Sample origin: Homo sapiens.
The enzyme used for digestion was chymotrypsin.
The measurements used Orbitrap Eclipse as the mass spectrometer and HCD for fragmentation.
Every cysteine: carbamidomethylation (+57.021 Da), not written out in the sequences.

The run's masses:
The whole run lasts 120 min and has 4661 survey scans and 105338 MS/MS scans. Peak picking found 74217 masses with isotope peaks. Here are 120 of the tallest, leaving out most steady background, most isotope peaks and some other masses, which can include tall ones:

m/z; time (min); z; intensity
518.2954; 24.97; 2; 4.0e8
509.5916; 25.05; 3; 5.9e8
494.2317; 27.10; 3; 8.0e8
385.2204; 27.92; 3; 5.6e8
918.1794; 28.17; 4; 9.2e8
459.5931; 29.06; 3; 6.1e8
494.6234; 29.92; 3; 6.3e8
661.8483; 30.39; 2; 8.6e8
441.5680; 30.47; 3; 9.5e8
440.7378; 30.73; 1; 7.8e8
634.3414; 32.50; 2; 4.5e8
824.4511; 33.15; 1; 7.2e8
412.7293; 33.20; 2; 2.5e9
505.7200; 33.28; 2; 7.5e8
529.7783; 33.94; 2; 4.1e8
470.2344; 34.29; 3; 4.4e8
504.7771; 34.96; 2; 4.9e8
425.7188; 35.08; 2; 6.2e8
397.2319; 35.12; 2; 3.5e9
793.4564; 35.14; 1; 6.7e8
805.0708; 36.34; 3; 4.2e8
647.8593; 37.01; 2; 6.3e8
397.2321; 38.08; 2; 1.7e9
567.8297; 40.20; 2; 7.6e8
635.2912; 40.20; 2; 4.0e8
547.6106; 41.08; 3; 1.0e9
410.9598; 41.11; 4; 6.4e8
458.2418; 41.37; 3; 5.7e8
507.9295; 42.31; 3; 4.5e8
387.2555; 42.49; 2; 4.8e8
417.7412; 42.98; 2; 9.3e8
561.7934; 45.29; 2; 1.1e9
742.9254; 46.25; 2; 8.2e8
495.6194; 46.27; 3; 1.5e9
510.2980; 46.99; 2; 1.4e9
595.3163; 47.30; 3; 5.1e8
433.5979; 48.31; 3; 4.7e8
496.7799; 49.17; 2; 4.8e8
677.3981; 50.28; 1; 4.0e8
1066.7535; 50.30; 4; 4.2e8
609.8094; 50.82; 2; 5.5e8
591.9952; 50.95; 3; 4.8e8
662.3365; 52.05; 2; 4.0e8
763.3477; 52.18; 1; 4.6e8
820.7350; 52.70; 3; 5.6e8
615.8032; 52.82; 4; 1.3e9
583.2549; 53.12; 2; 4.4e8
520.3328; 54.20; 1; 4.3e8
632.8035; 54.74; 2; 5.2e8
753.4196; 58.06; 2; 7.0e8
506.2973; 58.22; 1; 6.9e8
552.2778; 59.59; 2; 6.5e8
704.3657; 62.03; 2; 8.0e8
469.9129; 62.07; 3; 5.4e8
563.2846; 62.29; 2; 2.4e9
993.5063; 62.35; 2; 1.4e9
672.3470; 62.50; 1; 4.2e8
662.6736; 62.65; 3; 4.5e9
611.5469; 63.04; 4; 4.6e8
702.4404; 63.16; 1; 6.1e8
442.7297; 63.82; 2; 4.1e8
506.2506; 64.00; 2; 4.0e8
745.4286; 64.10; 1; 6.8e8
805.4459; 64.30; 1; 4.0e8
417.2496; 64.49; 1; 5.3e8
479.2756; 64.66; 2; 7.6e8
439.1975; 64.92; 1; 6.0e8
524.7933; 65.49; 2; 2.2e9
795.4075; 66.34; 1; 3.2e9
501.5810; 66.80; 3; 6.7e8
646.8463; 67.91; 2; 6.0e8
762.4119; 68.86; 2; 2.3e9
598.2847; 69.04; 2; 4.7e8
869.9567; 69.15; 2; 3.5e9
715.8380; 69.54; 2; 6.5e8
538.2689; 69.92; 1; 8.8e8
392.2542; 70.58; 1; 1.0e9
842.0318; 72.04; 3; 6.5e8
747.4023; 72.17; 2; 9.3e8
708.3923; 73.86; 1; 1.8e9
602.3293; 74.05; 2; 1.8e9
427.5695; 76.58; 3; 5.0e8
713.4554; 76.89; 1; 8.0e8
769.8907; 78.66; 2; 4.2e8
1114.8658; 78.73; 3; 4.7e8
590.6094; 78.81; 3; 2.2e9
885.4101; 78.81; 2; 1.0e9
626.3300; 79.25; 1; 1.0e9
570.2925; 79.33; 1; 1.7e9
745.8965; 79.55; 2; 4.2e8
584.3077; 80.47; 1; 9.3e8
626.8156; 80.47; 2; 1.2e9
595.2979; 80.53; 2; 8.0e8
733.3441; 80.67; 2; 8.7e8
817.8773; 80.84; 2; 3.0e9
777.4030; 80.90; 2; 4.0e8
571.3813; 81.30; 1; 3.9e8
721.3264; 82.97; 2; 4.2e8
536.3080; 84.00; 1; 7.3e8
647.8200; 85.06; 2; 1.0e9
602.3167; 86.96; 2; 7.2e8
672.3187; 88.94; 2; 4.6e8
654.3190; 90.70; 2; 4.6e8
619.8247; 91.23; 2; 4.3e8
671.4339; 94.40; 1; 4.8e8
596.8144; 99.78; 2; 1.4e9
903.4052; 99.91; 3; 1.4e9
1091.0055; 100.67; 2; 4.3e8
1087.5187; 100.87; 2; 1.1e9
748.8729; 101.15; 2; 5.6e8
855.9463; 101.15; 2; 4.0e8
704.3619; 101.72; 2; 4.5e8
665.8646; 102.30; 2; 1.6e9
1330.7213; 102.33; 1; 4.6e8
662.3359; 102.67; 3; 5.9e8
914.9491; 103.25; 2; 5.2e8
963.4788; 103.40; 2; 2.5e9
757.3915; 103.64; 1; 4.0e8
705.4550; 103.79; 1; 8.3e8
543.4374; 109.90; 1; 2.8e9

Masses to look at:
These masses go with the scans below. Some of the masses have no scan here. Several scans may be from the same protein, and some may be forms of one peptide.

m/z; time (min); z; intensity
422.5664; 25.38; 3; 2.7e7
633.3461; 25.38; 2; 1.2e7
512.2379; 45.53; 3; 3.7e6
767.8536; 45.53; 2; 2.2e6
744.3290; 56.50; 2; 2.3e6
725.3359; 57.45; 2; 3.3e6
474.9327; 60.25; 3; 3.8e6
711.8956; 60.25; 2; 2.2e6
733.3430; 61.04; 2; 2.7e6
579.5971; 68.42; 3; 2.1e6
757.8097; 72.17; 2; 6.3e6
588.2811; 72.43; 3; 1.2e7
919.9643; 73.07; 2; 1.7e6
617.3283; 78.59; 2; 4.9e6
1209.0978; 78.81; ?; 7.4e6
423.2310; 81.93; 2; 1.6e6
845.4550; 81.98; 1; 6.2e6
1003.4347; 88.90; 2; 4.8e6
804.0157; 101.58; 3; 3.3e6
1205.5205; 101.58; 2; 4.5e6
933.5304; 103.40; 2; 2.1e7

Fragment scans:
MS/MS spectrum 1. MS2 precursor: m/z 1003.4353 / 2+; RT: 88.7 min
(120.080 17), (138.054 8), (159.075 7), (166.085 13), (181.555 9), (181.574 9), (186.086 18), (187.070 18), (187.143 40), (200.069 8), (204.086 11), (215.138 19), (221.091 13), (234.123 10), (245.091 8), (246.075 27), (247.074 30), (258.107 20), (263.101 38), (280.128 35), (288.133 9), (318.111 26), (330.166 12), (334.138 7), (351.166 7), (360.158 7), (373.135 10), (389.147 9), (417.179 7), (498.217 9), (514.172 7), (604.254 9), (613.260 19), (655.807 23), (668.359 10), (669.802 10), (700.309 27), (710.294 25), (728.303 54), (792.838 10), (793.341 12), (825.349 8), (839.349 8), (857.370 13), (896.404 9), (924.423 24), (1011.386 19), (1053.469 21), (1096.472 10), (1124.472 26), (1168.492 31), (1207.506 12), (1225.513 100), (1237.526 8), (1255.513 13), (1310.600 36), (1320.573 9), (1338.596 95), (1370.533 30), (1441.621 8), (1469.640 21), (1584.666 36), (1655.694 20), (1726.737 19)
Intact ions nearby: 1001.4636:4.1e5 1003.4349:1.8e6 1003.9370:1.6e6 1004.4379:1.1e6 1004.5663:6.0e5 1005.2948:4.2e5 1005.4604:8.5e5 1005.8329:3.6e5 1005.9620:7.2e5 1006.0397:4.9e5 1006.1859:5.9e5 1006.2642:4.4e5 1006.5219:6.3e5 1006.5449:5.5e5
Candidates, best first:
* TLDCTHPVEDGIMDAANF	99%
Marked peaks:
imm. F	120.080
DA-CO internal	159.075
y1	166.085
AN internal	186.086
DA internal	187.070
a2	187.143
b2	215.138
MD internal	247.074
DAA internal	258.107
y2-NH3	263.101
y2	280.128
MDA internal	318.111
b3	330.166
y3-NH3	334.138
y3	351.166
IMD internal	360.158
LDC internal	389.147
DGIM internal	417.179
PVEDG internal	498.217
DCTH internal	514.172
b11-H2O++	604.254
b11++	613.260
b12++	669.802
a6	700.309
b6-H2O	710.294
b6	728.303
b14++	792.838
b14++ M+1	793.341
b7	825.349
b8	924.423
b9	1053.469
b10	1168.492
b11-H2O	1207.506
b11	1225.513
a12	1310.600
b12	1338.596
b13	1469.640
b14	1584.666
b15	1655.694
b16	1726.737

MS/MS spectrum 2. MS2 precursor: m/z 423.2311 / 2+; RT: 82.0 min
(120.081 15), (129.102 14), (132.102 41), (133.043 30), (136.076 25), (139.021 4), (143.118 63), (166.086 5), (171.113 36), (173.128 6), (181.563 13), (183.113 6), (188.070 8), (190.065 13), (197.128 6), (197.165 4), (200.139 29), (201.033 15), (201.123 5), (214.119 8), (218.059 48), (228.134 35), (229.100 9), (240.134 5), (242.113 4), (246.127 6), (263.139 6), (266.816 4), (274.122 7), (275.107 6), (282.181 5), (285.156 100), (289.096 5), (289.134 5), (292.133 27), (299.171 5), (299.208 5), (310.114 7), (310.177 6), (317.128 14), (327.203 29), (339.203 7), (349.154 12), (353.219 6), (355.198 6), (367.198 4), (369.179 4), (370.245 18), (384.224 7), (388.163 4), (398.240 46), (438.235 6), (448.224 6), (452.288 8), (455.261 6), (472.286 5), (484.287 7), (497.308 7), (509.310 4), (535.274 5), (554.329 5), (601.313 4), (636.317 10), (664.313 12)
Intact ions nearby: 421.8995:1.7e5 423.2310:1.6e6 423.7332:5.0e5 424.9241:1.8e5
Candidates, best first:
* AVNLVGCL	90%
* VGQIVGLC	5%
The fragments do not clearly separate these candidates.
Marked peaks for the first candidate:
y1	132.102
imm. C(cam)	133.043
a2	143.118
b2	171.113
y2-H2O	274.122
b3	285.156
y2	292.133
VGC internal	317.128
VNL internal	327.203
y3	349.154
a4	370.245
NLVG internal	384.224
b4	398.240
y4	448.224
b5	497.308
b6	554.329

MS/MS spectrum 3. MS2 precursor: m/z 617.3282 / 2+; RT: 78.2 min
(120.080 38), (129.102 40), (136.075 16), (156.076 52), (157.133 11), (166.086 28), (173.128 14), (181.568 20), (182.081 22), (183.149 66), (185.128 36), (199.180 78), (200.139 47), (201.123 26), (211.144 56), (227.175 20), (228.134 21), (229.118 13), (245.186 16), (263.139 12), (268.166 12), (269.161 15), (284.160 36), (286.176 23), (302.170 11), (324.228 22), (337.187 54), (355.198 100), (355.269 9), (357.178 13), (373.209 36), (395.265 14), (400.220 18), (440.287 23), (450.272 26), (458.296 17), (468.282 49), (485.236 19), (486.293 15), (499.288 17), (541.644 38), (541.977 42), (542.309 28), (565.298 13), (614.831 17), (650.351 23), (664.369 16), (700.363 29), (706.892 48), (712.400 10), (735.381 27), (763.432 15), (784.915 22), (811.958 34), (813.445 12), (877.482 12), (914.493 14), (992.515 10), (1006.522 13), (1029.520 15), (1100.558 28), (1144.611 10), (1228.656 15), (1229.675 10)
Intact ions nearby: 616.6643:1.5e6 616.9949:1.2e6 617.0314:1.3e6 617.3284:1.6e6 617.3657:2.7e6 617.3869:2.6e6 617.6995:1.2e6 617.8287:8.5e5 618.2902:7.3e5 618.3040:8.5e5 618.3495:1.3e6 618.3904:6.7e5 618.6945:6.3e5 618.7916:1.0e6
Candidates, best first:
* NLENVVGDKVF	98%
Marked peaks:
imm. F	120.080
y1	166.086
a2	200.139
b2	228.134
b3	357.178
y5	565.298
y6	664.369
y7	763.432
y8	877.482
y9	1006.522

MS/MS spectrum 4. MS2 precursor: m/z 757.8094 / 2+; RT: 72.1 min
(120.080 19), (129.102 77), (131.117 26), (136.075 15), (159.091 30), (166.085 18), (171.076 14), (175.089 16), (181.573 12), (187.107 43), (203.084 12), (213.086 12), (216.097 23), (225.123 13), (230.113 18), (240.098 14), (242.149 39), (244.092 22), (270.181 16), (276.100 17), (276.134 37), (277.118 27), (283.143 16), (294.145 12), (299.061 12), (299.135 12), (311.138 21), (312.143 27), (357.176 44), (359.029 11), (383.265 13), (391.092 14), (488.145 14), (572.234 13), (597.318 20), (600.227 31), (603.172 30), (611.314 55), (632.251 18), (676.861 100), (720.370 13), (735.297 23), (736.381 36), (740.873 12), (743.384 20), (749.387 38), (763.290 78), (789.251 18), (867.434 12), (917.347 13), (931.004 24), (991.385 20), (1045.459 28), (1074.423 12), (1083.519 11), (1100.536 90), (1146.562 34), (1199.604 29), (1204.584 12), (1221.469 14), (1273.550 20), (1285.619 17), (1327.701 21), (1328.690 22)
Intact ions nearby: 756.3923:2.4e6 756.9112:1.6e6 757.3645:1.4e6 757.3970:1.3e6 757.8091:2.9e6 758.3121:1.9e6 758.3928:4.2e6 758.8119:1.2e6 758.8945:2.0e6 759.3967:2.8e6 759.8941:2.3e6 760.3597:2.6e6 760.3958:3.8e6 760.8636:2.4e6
Candidates, best first:
* MAMEHYPMTEQF	99%
Marked peaks:
imm. F	120.080
imm. Y	136.075
y1	166.085
a2	175.089
b2	203.084
y2-H2O	276.134
y2-NH3	277.118
y2	294.145
a5	572.234
b5	600.227
y6-NH3	735.297
b6	763.290
b8	991.385
b9-H2O	1074.423
b10	1221.469

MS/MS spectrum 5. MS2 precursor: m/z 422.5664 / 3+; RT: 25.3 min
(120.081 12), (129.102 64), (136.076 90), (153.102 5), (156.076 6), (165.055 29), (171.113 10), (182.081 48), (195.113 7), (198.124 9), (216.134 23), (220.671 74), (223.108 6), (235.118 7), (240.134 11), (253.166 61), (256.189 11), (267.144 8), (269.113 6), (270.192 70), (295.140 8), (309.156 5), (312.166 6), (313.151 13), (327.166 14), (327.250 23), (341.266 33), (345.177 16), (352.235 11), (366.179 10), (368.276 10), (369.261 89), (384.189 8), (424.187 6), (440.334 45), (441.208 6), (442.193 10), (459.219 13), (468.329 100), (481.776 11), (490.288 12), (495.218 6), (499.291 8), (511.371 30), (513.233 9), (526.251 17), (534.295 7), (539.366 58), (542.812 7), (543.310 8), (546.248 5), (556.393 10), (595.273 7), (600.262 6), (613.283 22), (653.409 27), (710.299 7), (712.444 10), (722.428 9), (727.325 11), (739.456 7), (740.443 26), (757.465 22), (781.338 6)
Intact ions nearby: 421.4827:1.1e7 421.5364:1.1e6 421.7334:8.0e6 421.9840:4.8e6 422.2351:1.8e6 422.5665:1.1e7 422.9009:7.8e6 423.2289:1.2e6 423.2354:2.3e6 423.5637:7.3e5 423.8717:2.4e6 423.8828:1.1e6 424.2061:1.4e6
Candidates, best first:
* LRVVANSKESY	99%
Marked peaks:
imm. Y	136.076
VA internal	171.113
y1	182.081
SK-H2O internal	198.124
SK internal	216.134
b2-NH3	253.166
y2	269.113
b2	270.192
SKE-H2O internal	327.166
a3	341.266
SKE internal	345.177
b3-NH3	352.235
b3	369.261
a4	440.334
NSKE internal	459.219
b4	468.329
b9-H2O++	490.288
b9++	499.291
a5	511.371
y4	526.251
b10-NH3++	534.295
b5	539.366
b10++	542.812
b10++ M+1	543.310
y5-H2O	595.273
y5	613.283
b6	653.409
y6-NH3	710.299
a7	712.444
b7-H2O	722.428
y6	727.325
b7	740.443
y7-NH3	781.338

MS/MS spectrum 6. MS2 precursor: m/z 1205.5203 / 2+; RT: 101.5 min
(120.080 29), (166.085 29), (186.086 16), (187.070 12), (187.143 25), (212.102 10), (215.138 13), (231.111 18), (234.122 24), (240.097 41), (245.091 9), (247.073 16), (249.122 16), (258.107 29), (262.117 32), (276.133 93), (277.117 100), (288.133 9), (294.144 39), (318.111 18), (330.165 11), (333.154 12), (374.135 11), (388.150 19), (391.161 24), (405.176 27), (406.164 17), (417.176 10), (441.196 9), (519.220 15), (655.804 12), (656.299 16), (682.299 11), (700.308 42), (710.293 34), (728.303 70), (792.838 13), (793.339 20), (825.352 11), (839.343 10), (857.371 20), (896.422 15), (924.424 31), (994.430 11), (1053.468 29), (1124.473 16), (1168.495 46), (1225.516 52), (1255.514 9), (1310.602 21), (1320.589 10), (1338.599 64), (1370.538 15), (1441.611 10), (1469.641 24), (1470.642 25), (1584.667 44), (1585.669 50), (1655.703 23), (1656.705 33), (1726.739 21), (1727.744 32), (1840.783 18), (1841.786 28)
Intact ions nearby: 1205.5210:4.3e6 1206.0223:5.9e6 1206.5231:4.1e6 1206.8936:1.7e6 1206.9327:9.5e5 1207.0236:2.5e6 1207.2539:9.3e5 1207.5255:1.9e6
Compared with scan 1, the neutral mass is about 404.17 Da heavier. Recurring here: scan 1's b11, b12, b13, b14, b14++, b15, b16 and y1.
Candidates, best first:
* TLDCTHPVEDGIMDAANFEQF	99%
Marked peaks:
imm. F	120.080
y1	166.085
AN internal	186.086
DA internal	187.070
a2	187.143
b2	215.138
NF-CO internal	234.122
EQ-H2O internal	240.097
MD internal	247.073
EQ internal	258.107
NF internal	262.117
y2-H2O	276.133
y2-NH3	277.117
y2	294.144
MDA internal	318.111
b3	330.165
ANF internal	333.154
NFE internal	391.161
y3-H2O	405.176
y3-NH3	406.164
PVED internal	441.196
NFEQ internal	519.220
a6	700.308
b6-H2O	710.293
b6	728.303
b14++	792.838
b14++ M+1	793.339
b7	825.352
b8	924.424
b18++	994.430
b9	1053.468
b10	1168.495
b11	1225.516
a12	1310.602
b12-H2O	1320.589
b12	1338.599
b13	1469.641
b13 M+1	1470.642
b14	1584.667
b14 M+1	1585.669
b15	1655.703
b15 M+1	1656.705
b16	1726.739
b16 M+1	1727.744
b17	1840.783
b17 M+1	1841.786

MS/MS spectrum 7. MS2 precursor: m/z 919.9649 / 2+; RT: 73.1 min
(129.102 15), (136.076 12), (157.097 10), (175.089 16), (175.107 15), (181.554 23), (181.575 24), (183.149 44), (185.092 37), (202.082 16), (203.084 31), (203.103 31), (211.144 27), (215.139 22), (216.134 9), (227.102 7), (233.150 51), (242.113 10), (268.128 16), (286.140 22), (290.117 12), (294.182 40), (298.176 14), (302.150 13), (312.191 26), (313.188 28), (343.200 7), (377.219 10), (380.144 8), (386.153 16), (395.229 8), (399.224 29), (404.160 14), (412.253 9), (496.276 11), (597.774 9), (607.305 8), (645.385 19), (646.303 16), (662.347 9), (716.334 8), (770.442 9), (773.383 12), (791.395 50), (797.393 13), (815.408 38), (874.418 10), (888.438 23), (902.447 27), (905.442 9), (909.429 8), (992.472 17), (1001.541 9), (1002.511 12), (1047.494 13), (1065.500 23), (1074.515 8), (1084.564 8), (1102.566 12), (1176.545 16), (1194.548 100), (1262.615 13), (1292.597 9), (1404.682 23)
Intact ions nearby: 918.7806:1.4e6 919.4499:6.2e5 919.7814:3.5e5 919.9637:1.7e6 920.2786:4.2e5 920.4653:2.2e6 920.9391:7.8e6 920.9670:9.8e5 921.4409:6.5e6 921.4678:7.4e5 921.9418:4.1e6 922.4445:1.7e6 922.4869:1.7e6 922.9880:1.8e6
Candidates, best first:
* MASNPSKVSYEPITTTL	55%
* MSANPSKVSYEPITTTL	30%
* M[+15.9949]AANPSKVSYEPITTTL	10%
The fragments do not clearly separate these candidates.
Marked peaks for the first candidate:
imm. Y	136.076
a2	175.089
b2	203.084
y2-H2O	215.139
y2	233.150
b3	290.117
PIT-H2O internal	294.182
PIT internal	312.191
PSK internal	313.188
SYE internal	380.144
b4-H2O	386.153
b4	404.160
PSKV internal	412.253
b11++	597.774
y6	645.385
b12++	646.303
PSKVSY internal	662.347
b7	716.334
b8-H2O	797.393
b8	815.408
b9	902.447
b10-H2O	1047.494
b10	1065.500
b11-H2O	1176.545
b11	1194.548
b13	1404.682

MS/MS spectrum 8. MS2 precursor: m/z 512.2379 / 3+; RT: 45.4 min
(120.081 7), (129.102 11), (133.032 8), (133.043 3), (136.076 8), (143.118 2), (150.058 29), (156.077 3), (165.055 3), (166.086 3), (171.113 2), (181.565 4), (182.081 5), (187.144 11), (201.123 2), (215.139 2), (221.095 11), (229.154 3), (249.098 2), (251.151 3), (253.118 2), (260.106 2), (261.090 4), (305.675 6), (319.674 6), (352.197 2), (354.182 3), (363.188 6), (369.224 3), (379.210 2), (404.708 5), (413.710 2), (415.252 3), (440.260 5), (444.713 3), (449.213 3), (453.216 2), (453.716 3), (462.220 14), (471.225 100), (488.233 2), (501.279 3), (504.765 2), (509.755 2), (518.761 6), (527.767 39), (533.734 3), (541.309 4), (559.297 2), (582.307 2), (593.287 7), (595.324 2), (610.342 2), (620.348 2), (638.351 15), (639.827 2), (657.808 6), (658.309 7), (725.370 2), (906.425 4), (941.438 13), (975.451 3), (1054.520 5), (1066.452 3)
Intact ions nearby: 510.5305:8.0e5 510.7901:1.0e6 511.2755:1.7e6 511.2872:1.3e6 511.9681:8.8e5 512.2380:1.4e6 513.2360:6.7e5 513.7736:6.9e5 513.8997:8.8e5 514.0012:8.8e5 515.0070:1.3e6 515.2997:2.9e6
Candidates, best first:
* VRASSHSTDLMEAM	99%
Marked peaks:
b2-NH3++	120.081
y1	150.058
y2	221.095
ME internal	261.090
b6++	319.674
b7-H2O++	354.182
b7++	363.188
b8-H2O++	404.708
b8++	413.710
b9-H2O++	462.220
b9++	471.225
b5	501.279
b10-H2O++	518.761
b10++	527.767
b11++	593.287
b12++	657.808
b12++ M+1	658.309
b7	725.370
b9	941.438
b10	1054.520

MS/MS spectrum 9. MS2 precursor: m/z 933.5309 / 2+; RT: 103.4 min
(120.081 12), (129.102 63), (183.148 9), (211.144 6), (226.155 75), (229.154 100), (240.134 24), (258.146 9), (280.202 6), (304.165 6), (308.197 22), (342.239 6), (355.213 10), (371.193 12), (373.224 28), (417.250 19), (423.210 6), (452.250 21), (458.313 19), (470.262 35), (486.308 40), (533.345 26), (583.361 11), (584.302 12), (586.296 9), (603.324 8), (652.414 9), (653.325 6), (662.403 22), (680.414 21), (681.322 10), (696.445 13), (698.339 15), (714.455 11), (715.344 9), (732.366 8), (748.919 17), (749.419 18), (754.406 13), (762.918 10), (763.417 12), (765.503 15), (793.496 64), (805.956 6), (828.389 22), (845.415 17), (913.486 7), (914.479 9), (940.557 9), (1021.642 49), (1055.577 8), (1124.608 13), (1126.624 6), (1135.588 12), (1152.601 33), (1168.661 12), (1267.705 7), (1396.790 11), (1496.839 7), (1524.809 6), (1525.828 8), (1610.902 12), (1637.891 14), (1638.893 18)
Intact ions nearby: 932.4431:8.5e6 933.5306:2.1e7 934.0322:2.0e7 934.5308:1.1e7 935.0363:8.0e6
Candidates, best first:
* [+42.0106]-AEKVNNFPPLPKFIPL	98%
Marked peaks:
imm. F	120.081
y2-H2O	211.144
y2	229.154
PPL internal	308.197
y3	342.239
b3	371.193
PKF internal	373.224
b4-H2O	452.250
b4	470.262
LPKF internal	486.308
PPLPK internal	533.345
PLPKF internal	583.361
b5	584.302
PPLPKF internal	680.414
b6-NH3	681.322
PLPKFI internal	696.445
b6	698.339
y6	714.455
b13-NH3++	754.406
b13++	762.918
b13++ M+1	763.417
b7-NH3	828.389
b7	845.415
y9	1021.642
a10	1124.608
b10-NH3	1135.588
b10	1152.601
y12	1396.790
b13	1524.809
b14	1637.891
b14 M+1	1638.893

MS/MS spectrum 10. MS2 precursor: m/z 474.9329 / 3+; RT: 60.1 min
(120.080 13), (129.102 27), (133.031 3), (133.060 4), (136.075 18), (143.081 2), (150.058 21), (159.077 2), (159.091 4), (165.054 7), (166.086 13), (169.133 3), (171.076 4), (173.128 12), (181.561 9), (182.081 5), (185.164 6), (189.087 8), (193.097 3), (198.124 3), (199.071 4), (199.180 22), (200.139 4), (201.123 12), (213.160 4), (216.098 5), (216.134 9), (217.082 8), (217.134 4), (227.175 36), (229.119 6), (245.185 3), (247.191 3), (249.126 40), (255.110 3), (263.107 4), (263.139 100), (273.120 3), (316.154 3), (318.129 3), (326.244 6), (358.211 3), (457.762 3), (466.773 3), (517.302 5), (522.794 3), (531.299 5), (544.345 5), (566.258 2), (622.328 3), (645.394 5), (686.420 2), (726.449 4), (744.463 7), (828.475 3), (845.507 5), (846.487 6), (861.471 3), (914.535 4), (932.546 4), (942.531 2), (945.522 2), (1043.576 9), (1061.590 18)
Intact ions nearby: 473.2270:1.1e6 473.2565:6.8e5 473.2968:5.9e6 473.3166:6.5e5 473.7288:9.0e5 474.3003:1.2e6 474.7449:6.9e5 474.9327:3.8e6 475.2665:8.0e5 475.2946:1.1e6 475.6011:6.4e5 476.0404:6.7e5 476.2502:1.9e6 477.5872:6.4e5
Candidates, best first:
* SKSKITVTSEVPF	99%
Marked peaks:
imm. F	120.080
b3-H2O++	143.081
y1	166.086
b2-H2O	198.124
b2	216.134
y2	263.139
TSE internal	318.129
b9-H2O++	457.762
b9++	466.773
b10++	531.299
b5	544.345
b6	645.394
b7-H2O	726.449
b7	744.463
b8-NH3	828.475
b8	845.507
b9-H2O	914.535
b9	932.546
b10-H2O	1043.576
b10	1061.590

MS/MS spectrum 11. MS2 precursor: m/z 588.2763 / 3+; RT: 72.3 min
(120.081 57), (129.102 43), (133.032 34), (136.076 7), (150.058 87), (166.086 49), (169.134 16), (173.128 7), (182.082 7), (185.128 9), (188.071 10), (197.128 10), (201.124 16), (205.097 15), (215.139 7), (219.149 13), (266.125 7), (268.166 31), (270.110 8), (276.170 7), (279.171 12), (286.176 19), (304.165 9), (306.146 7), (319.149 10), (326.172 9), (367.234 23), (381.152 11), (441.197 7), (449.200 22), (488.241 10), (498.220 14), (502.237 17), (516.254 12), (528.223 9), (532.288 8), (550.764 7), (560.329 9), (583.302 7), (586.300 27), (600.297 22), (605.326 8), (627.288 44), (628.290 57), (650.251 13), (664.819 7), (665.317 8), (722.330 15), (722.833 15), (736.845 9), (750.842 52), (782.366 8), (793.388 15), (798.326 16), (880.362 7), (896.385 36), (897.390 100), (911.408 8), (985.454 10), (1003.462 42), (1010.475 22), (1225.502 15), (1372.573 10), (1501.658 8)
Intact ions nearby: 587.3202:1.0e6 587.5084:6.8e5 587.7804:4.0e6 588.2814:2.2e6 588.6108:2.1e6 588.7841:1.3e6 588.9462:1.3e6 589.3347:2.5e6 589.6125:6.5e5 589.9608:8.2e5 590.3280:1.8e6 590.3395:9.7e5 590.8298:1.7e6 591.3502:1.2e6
Candidates, best first:
* KFTLDCTHPVEDGIM	99%
Marked peaks:
imm. F	120.081
y1	150.058
b2	276.170
PVE internal	326.172
PVED internal	441.197
PVEDG internal	498.220
b8++	502.237
b9++	550.764
b10++	600.297
b5	605.326
b11++	664.819
b11++ M+1	665.317
b12++	722.330
b12++ M+1	722.833
b13++	750.842
b8-H2O	985.454
b8	1003.462

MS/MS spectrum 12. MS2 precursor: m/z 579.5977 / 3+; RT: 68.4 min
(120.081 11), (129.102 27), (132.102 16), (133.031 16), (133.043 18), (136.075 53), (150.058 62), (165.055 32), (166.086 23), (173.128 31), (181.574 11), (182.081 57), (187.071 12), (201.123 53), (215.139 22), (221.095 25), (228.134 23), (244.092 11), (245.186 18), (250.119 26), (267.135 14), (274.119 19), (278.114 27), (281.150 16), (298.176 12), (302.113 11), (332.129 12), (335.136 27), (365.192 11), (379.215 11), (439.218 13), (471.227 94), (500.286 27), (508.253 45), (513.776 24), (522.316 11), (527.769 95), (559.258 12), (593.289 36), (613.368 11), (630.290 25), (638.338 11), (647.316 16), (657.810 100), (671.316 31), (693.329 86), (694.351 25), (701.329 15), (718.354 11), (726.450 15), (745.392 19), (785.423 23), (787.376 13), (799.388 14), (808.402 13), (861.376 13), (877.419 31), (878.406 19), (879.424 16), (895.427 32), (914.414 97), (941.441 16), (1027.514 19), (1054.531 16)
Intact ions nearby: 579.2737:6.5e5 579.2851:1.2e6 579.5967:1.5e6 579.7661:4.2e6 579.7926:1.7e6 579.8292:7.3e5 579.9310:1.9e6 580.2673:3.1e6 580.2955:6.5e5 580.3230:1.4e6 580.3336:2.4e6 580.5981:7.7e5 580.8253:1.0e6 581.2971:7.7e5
Against scan 8, the neutral mass is about 202.08 Da heavier. Recurring here: that scan's b9, b9++, b10, b10++, b11++, b12++, y1 and y2.
Candidates, best first:
* VRASSHSTDLMEAMAM	99%
Marked peaks:
b2-NH3++	120.081
y1	150.058
y2	221.095
MEA internal	332.129
b9++	471.227
b10++	527.769
b11++	593.289
b6	638.338
b12++	657.810
b13++	693.329
b8-H2O	808.402
b9	941.441
b10	1054.531

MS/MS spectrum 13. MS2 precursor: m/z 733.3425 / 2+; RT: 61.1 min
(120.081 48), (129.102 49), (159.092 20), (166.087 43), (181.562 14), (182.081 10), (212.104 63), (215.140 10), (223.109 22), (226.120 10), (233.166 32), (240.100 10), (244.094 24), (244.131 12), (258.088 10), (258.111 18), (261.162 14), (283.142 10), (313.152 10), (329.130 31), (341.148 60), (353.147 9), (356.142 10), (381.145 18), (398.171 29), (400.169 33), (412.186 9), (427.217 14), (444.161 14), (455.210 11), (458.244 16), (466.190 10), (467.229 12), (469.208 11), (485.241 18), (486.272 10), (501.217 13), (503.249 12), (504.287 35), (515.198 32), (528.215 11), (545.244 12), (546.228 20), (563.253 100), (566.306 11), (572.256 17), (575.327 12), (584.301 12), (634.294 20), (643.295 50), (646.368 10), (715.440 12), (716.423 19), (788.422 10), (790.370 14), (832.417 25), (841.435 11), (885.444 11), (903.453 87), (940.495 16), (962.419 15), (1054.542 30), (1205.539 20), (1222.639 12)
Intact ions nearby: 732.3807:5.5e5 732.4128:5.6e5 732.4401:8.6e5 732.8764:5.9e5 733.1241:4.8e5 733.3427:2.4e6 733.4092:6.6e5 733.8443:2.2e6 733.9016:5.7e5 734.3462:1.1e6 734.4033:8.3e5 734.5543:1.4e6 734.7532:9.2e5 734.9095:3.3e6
Candidates, best first:
* LFKDPCAAPNEGF	99%
Marked peaks:
imm. F	120.081
y1	166.087
y2	223.109
a2	233.166
b2	261.162
APN internal	283.142
PCA internal	329.130
PNE internal	341.148
PNEG internal	398.171
PCAA internal	400.169
APNE internal	412.186
DPCA internal	444.161
y4	466.190
b4-H2O	486.272
KDPC internal	501.217
b4	504.287
y5-H2O	545.244
y5-NH3	546.228
y5	563.253
b5-NH3	584.301
y6	634.294
b7	832.417
b8-H2O	885.444
b8	903.453
y9	962.419
y11	1205.539

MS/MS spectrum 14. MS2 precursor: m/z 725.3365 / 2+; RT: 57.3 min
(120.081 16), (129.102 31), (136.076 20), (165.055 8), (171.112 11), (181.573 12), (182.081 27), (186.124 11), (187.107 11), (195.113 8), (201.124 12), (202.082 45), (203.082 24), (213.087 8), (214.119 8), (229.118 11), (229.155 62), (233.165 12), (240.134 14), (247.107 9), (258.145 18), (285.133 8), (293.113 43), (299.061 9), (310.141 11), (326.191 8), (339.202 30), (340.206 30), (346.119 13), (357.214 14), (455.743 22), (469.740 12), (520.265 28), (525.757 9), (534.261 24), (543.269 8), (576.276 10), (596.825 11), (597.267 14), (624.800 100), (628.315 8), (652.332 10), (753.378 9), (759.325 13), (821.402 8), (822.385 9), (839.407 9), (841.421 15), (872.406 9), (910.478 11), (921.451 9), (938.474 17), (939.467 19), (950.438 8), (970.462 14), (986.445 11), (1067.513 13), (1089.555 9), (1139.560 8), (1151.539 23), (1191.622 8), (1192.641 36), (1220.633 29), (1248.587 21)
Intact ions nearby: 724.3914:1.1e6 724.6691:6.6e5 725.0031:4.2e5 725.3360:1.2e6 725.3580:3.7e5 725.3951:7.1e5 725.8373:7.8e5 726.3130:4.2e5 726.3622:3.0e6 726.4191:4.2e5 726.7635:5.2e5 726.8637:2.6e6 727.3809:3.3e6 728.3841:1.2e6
Candidates, best first:
* SNPPDWTKNVEY	99%
Marked peaks:
imm. Y	136.076
y1	182.081
b2	202.082
y2-H2O	293.113
PPD internal	310.141
y9++	576.276
PPDWT internal	597.267
y10++	624.800
PDWTK internal	628.315
y5	652.332
y6	753.378
y7-H2O	921.451
y7	939.467
b10	1139.560
y9	1151.539
y10	1248.587

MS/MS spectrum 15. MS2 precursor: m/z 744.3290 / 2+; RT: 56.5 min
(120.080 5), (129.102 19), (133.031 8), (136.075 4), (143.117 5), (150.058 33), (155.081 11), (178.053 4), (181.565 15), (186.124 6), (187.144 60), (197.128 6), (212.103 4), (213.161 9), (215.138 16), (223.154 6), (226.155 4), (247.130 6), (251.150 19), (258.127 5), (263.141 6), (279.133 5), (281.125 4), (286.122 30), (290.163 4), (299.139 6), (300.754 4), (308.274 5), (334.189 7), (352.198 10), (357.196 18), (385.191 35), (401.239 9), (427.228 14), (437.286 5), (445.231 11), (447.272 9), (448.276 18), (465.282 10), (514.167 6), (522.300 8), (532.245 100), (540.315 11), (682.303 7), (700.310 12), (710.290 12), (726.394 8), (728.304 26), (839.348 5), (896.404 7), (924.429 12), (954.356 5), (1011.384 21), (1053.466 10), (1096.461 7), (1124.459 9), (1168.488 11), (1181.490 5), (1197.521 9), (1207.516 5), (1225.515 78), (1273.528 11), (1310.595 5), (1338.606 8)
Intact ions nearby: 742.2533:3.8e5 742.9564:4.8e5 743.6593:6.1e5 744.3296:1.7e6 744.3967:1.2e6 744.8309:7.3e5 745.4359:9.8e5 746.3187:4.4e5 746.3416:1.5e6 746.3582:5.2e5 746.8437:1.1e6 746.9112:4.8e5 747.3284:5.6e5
Compared with scan 1, this peptide measures about 518.21 Da lighter. The peaks in common include scan 1's b2, b6, b8, b9, b10, b11 and b12.
Candidates, best first:
* TLDCTHPVEDGIM	99%
Marked peaks:
y1	150.058
a2	187.144
b2-H2O	197.128
b2	215.138
y2	263.141
HPV internal	334.189
DCTH internal	514.167
a6	700.310
b6-H2O	710.290
b6	728.304
b8	924.429
b9	1053.466
b10	1168.488
a11	1197.521
b11-H2O	1207.516
b11	1225.515
y11	1273.528
b12	1338.606

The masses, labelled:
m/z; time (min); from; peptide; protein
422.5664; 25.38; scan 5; LRVVANSKESY; RPL22
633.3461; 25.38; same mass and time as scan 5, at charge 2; LRVVANSKESY; RPL22
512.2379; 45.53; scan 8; VRASSHSTDLMEAM; PKM
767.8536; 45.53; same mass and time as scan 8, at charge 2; VRASSHSTDLMEAM; PKM
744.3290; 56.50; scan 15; TLDCTHPVEDGIM; RPL22
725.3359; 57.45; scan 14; SNPPDWTKNVEY; SCN3A (or a close relative)
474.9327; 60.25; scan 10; SKSKITVTSEVPF; RPL22
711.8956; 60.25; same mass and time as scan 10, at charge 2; SKSKITVTSEVPF; RPL22
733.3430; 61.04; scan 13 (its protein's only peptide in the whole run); LFKDPCAAPNEGF; WDR77 (rests on one peptide)
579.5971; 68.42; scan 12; VRASSHSTDLMEAMAM; PKM
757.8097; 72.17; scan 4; MAMEHYPMTEQF; SCN3A (or a close relative)
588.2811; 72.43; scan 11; KFTLDCTHPVEDGIM; RPL22
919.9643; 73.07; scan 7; MASNPSKVSYEPITTTL (uncertain); SCN3A (or a close relative), if the peptide is right
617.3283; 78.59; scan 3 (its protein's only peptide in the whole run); NLENVVGDKVF; ORC4 (rests on one peptide)
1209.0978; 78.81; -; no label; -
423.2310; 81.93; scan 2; AVNLVGCL; SCAMP5
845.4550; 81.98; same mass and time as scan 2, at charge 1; AVNLVGCL; SCAMP5
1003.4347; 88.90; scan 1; TLDCTHPVEDGIMDAANF; RPL22
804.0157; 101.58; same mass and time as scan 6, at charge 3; TLDCTHPVEDGIMDAANFEQF; RPL22
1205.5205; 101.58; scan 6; TLDCTHPVEDGIMDAANFEQF; RPL22
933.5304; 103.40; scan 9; [+42.0106]-AEKVNNFPPLPKFIPL; SCAMP5

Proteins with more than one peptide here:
- Scans 1, 5, 6, 10, 11 and 15: 6 peptides of Large ribosomal subunit protein eL22 (RPL22, P35268). These scans cover residues 20-42, 66-78 and 100-110 of its 128 residues.
- Scans 2 and 9: 2 peptides of Secretory carrier-associated membrane protein 5 (SCAMP5, Q8TAC9). These scans cover residues 2-17 and 52-59 of its 235 residues.
- Scans 4 and 14: 2 peptides of Sodium channel protein type 3 subunit alpha (SCN3A, Q9NY46). These scans cover residues 148-159 and 777-788 of its 2000 residues. Each could also come from a close relative. Scan 7 may belong here too.
- Scans 8 and 12: 2 peptides of Isoform M1 of Pyruvate kinase PKM (PKM, P14618-2). These scans cover residues 399-414 of its 531 residues.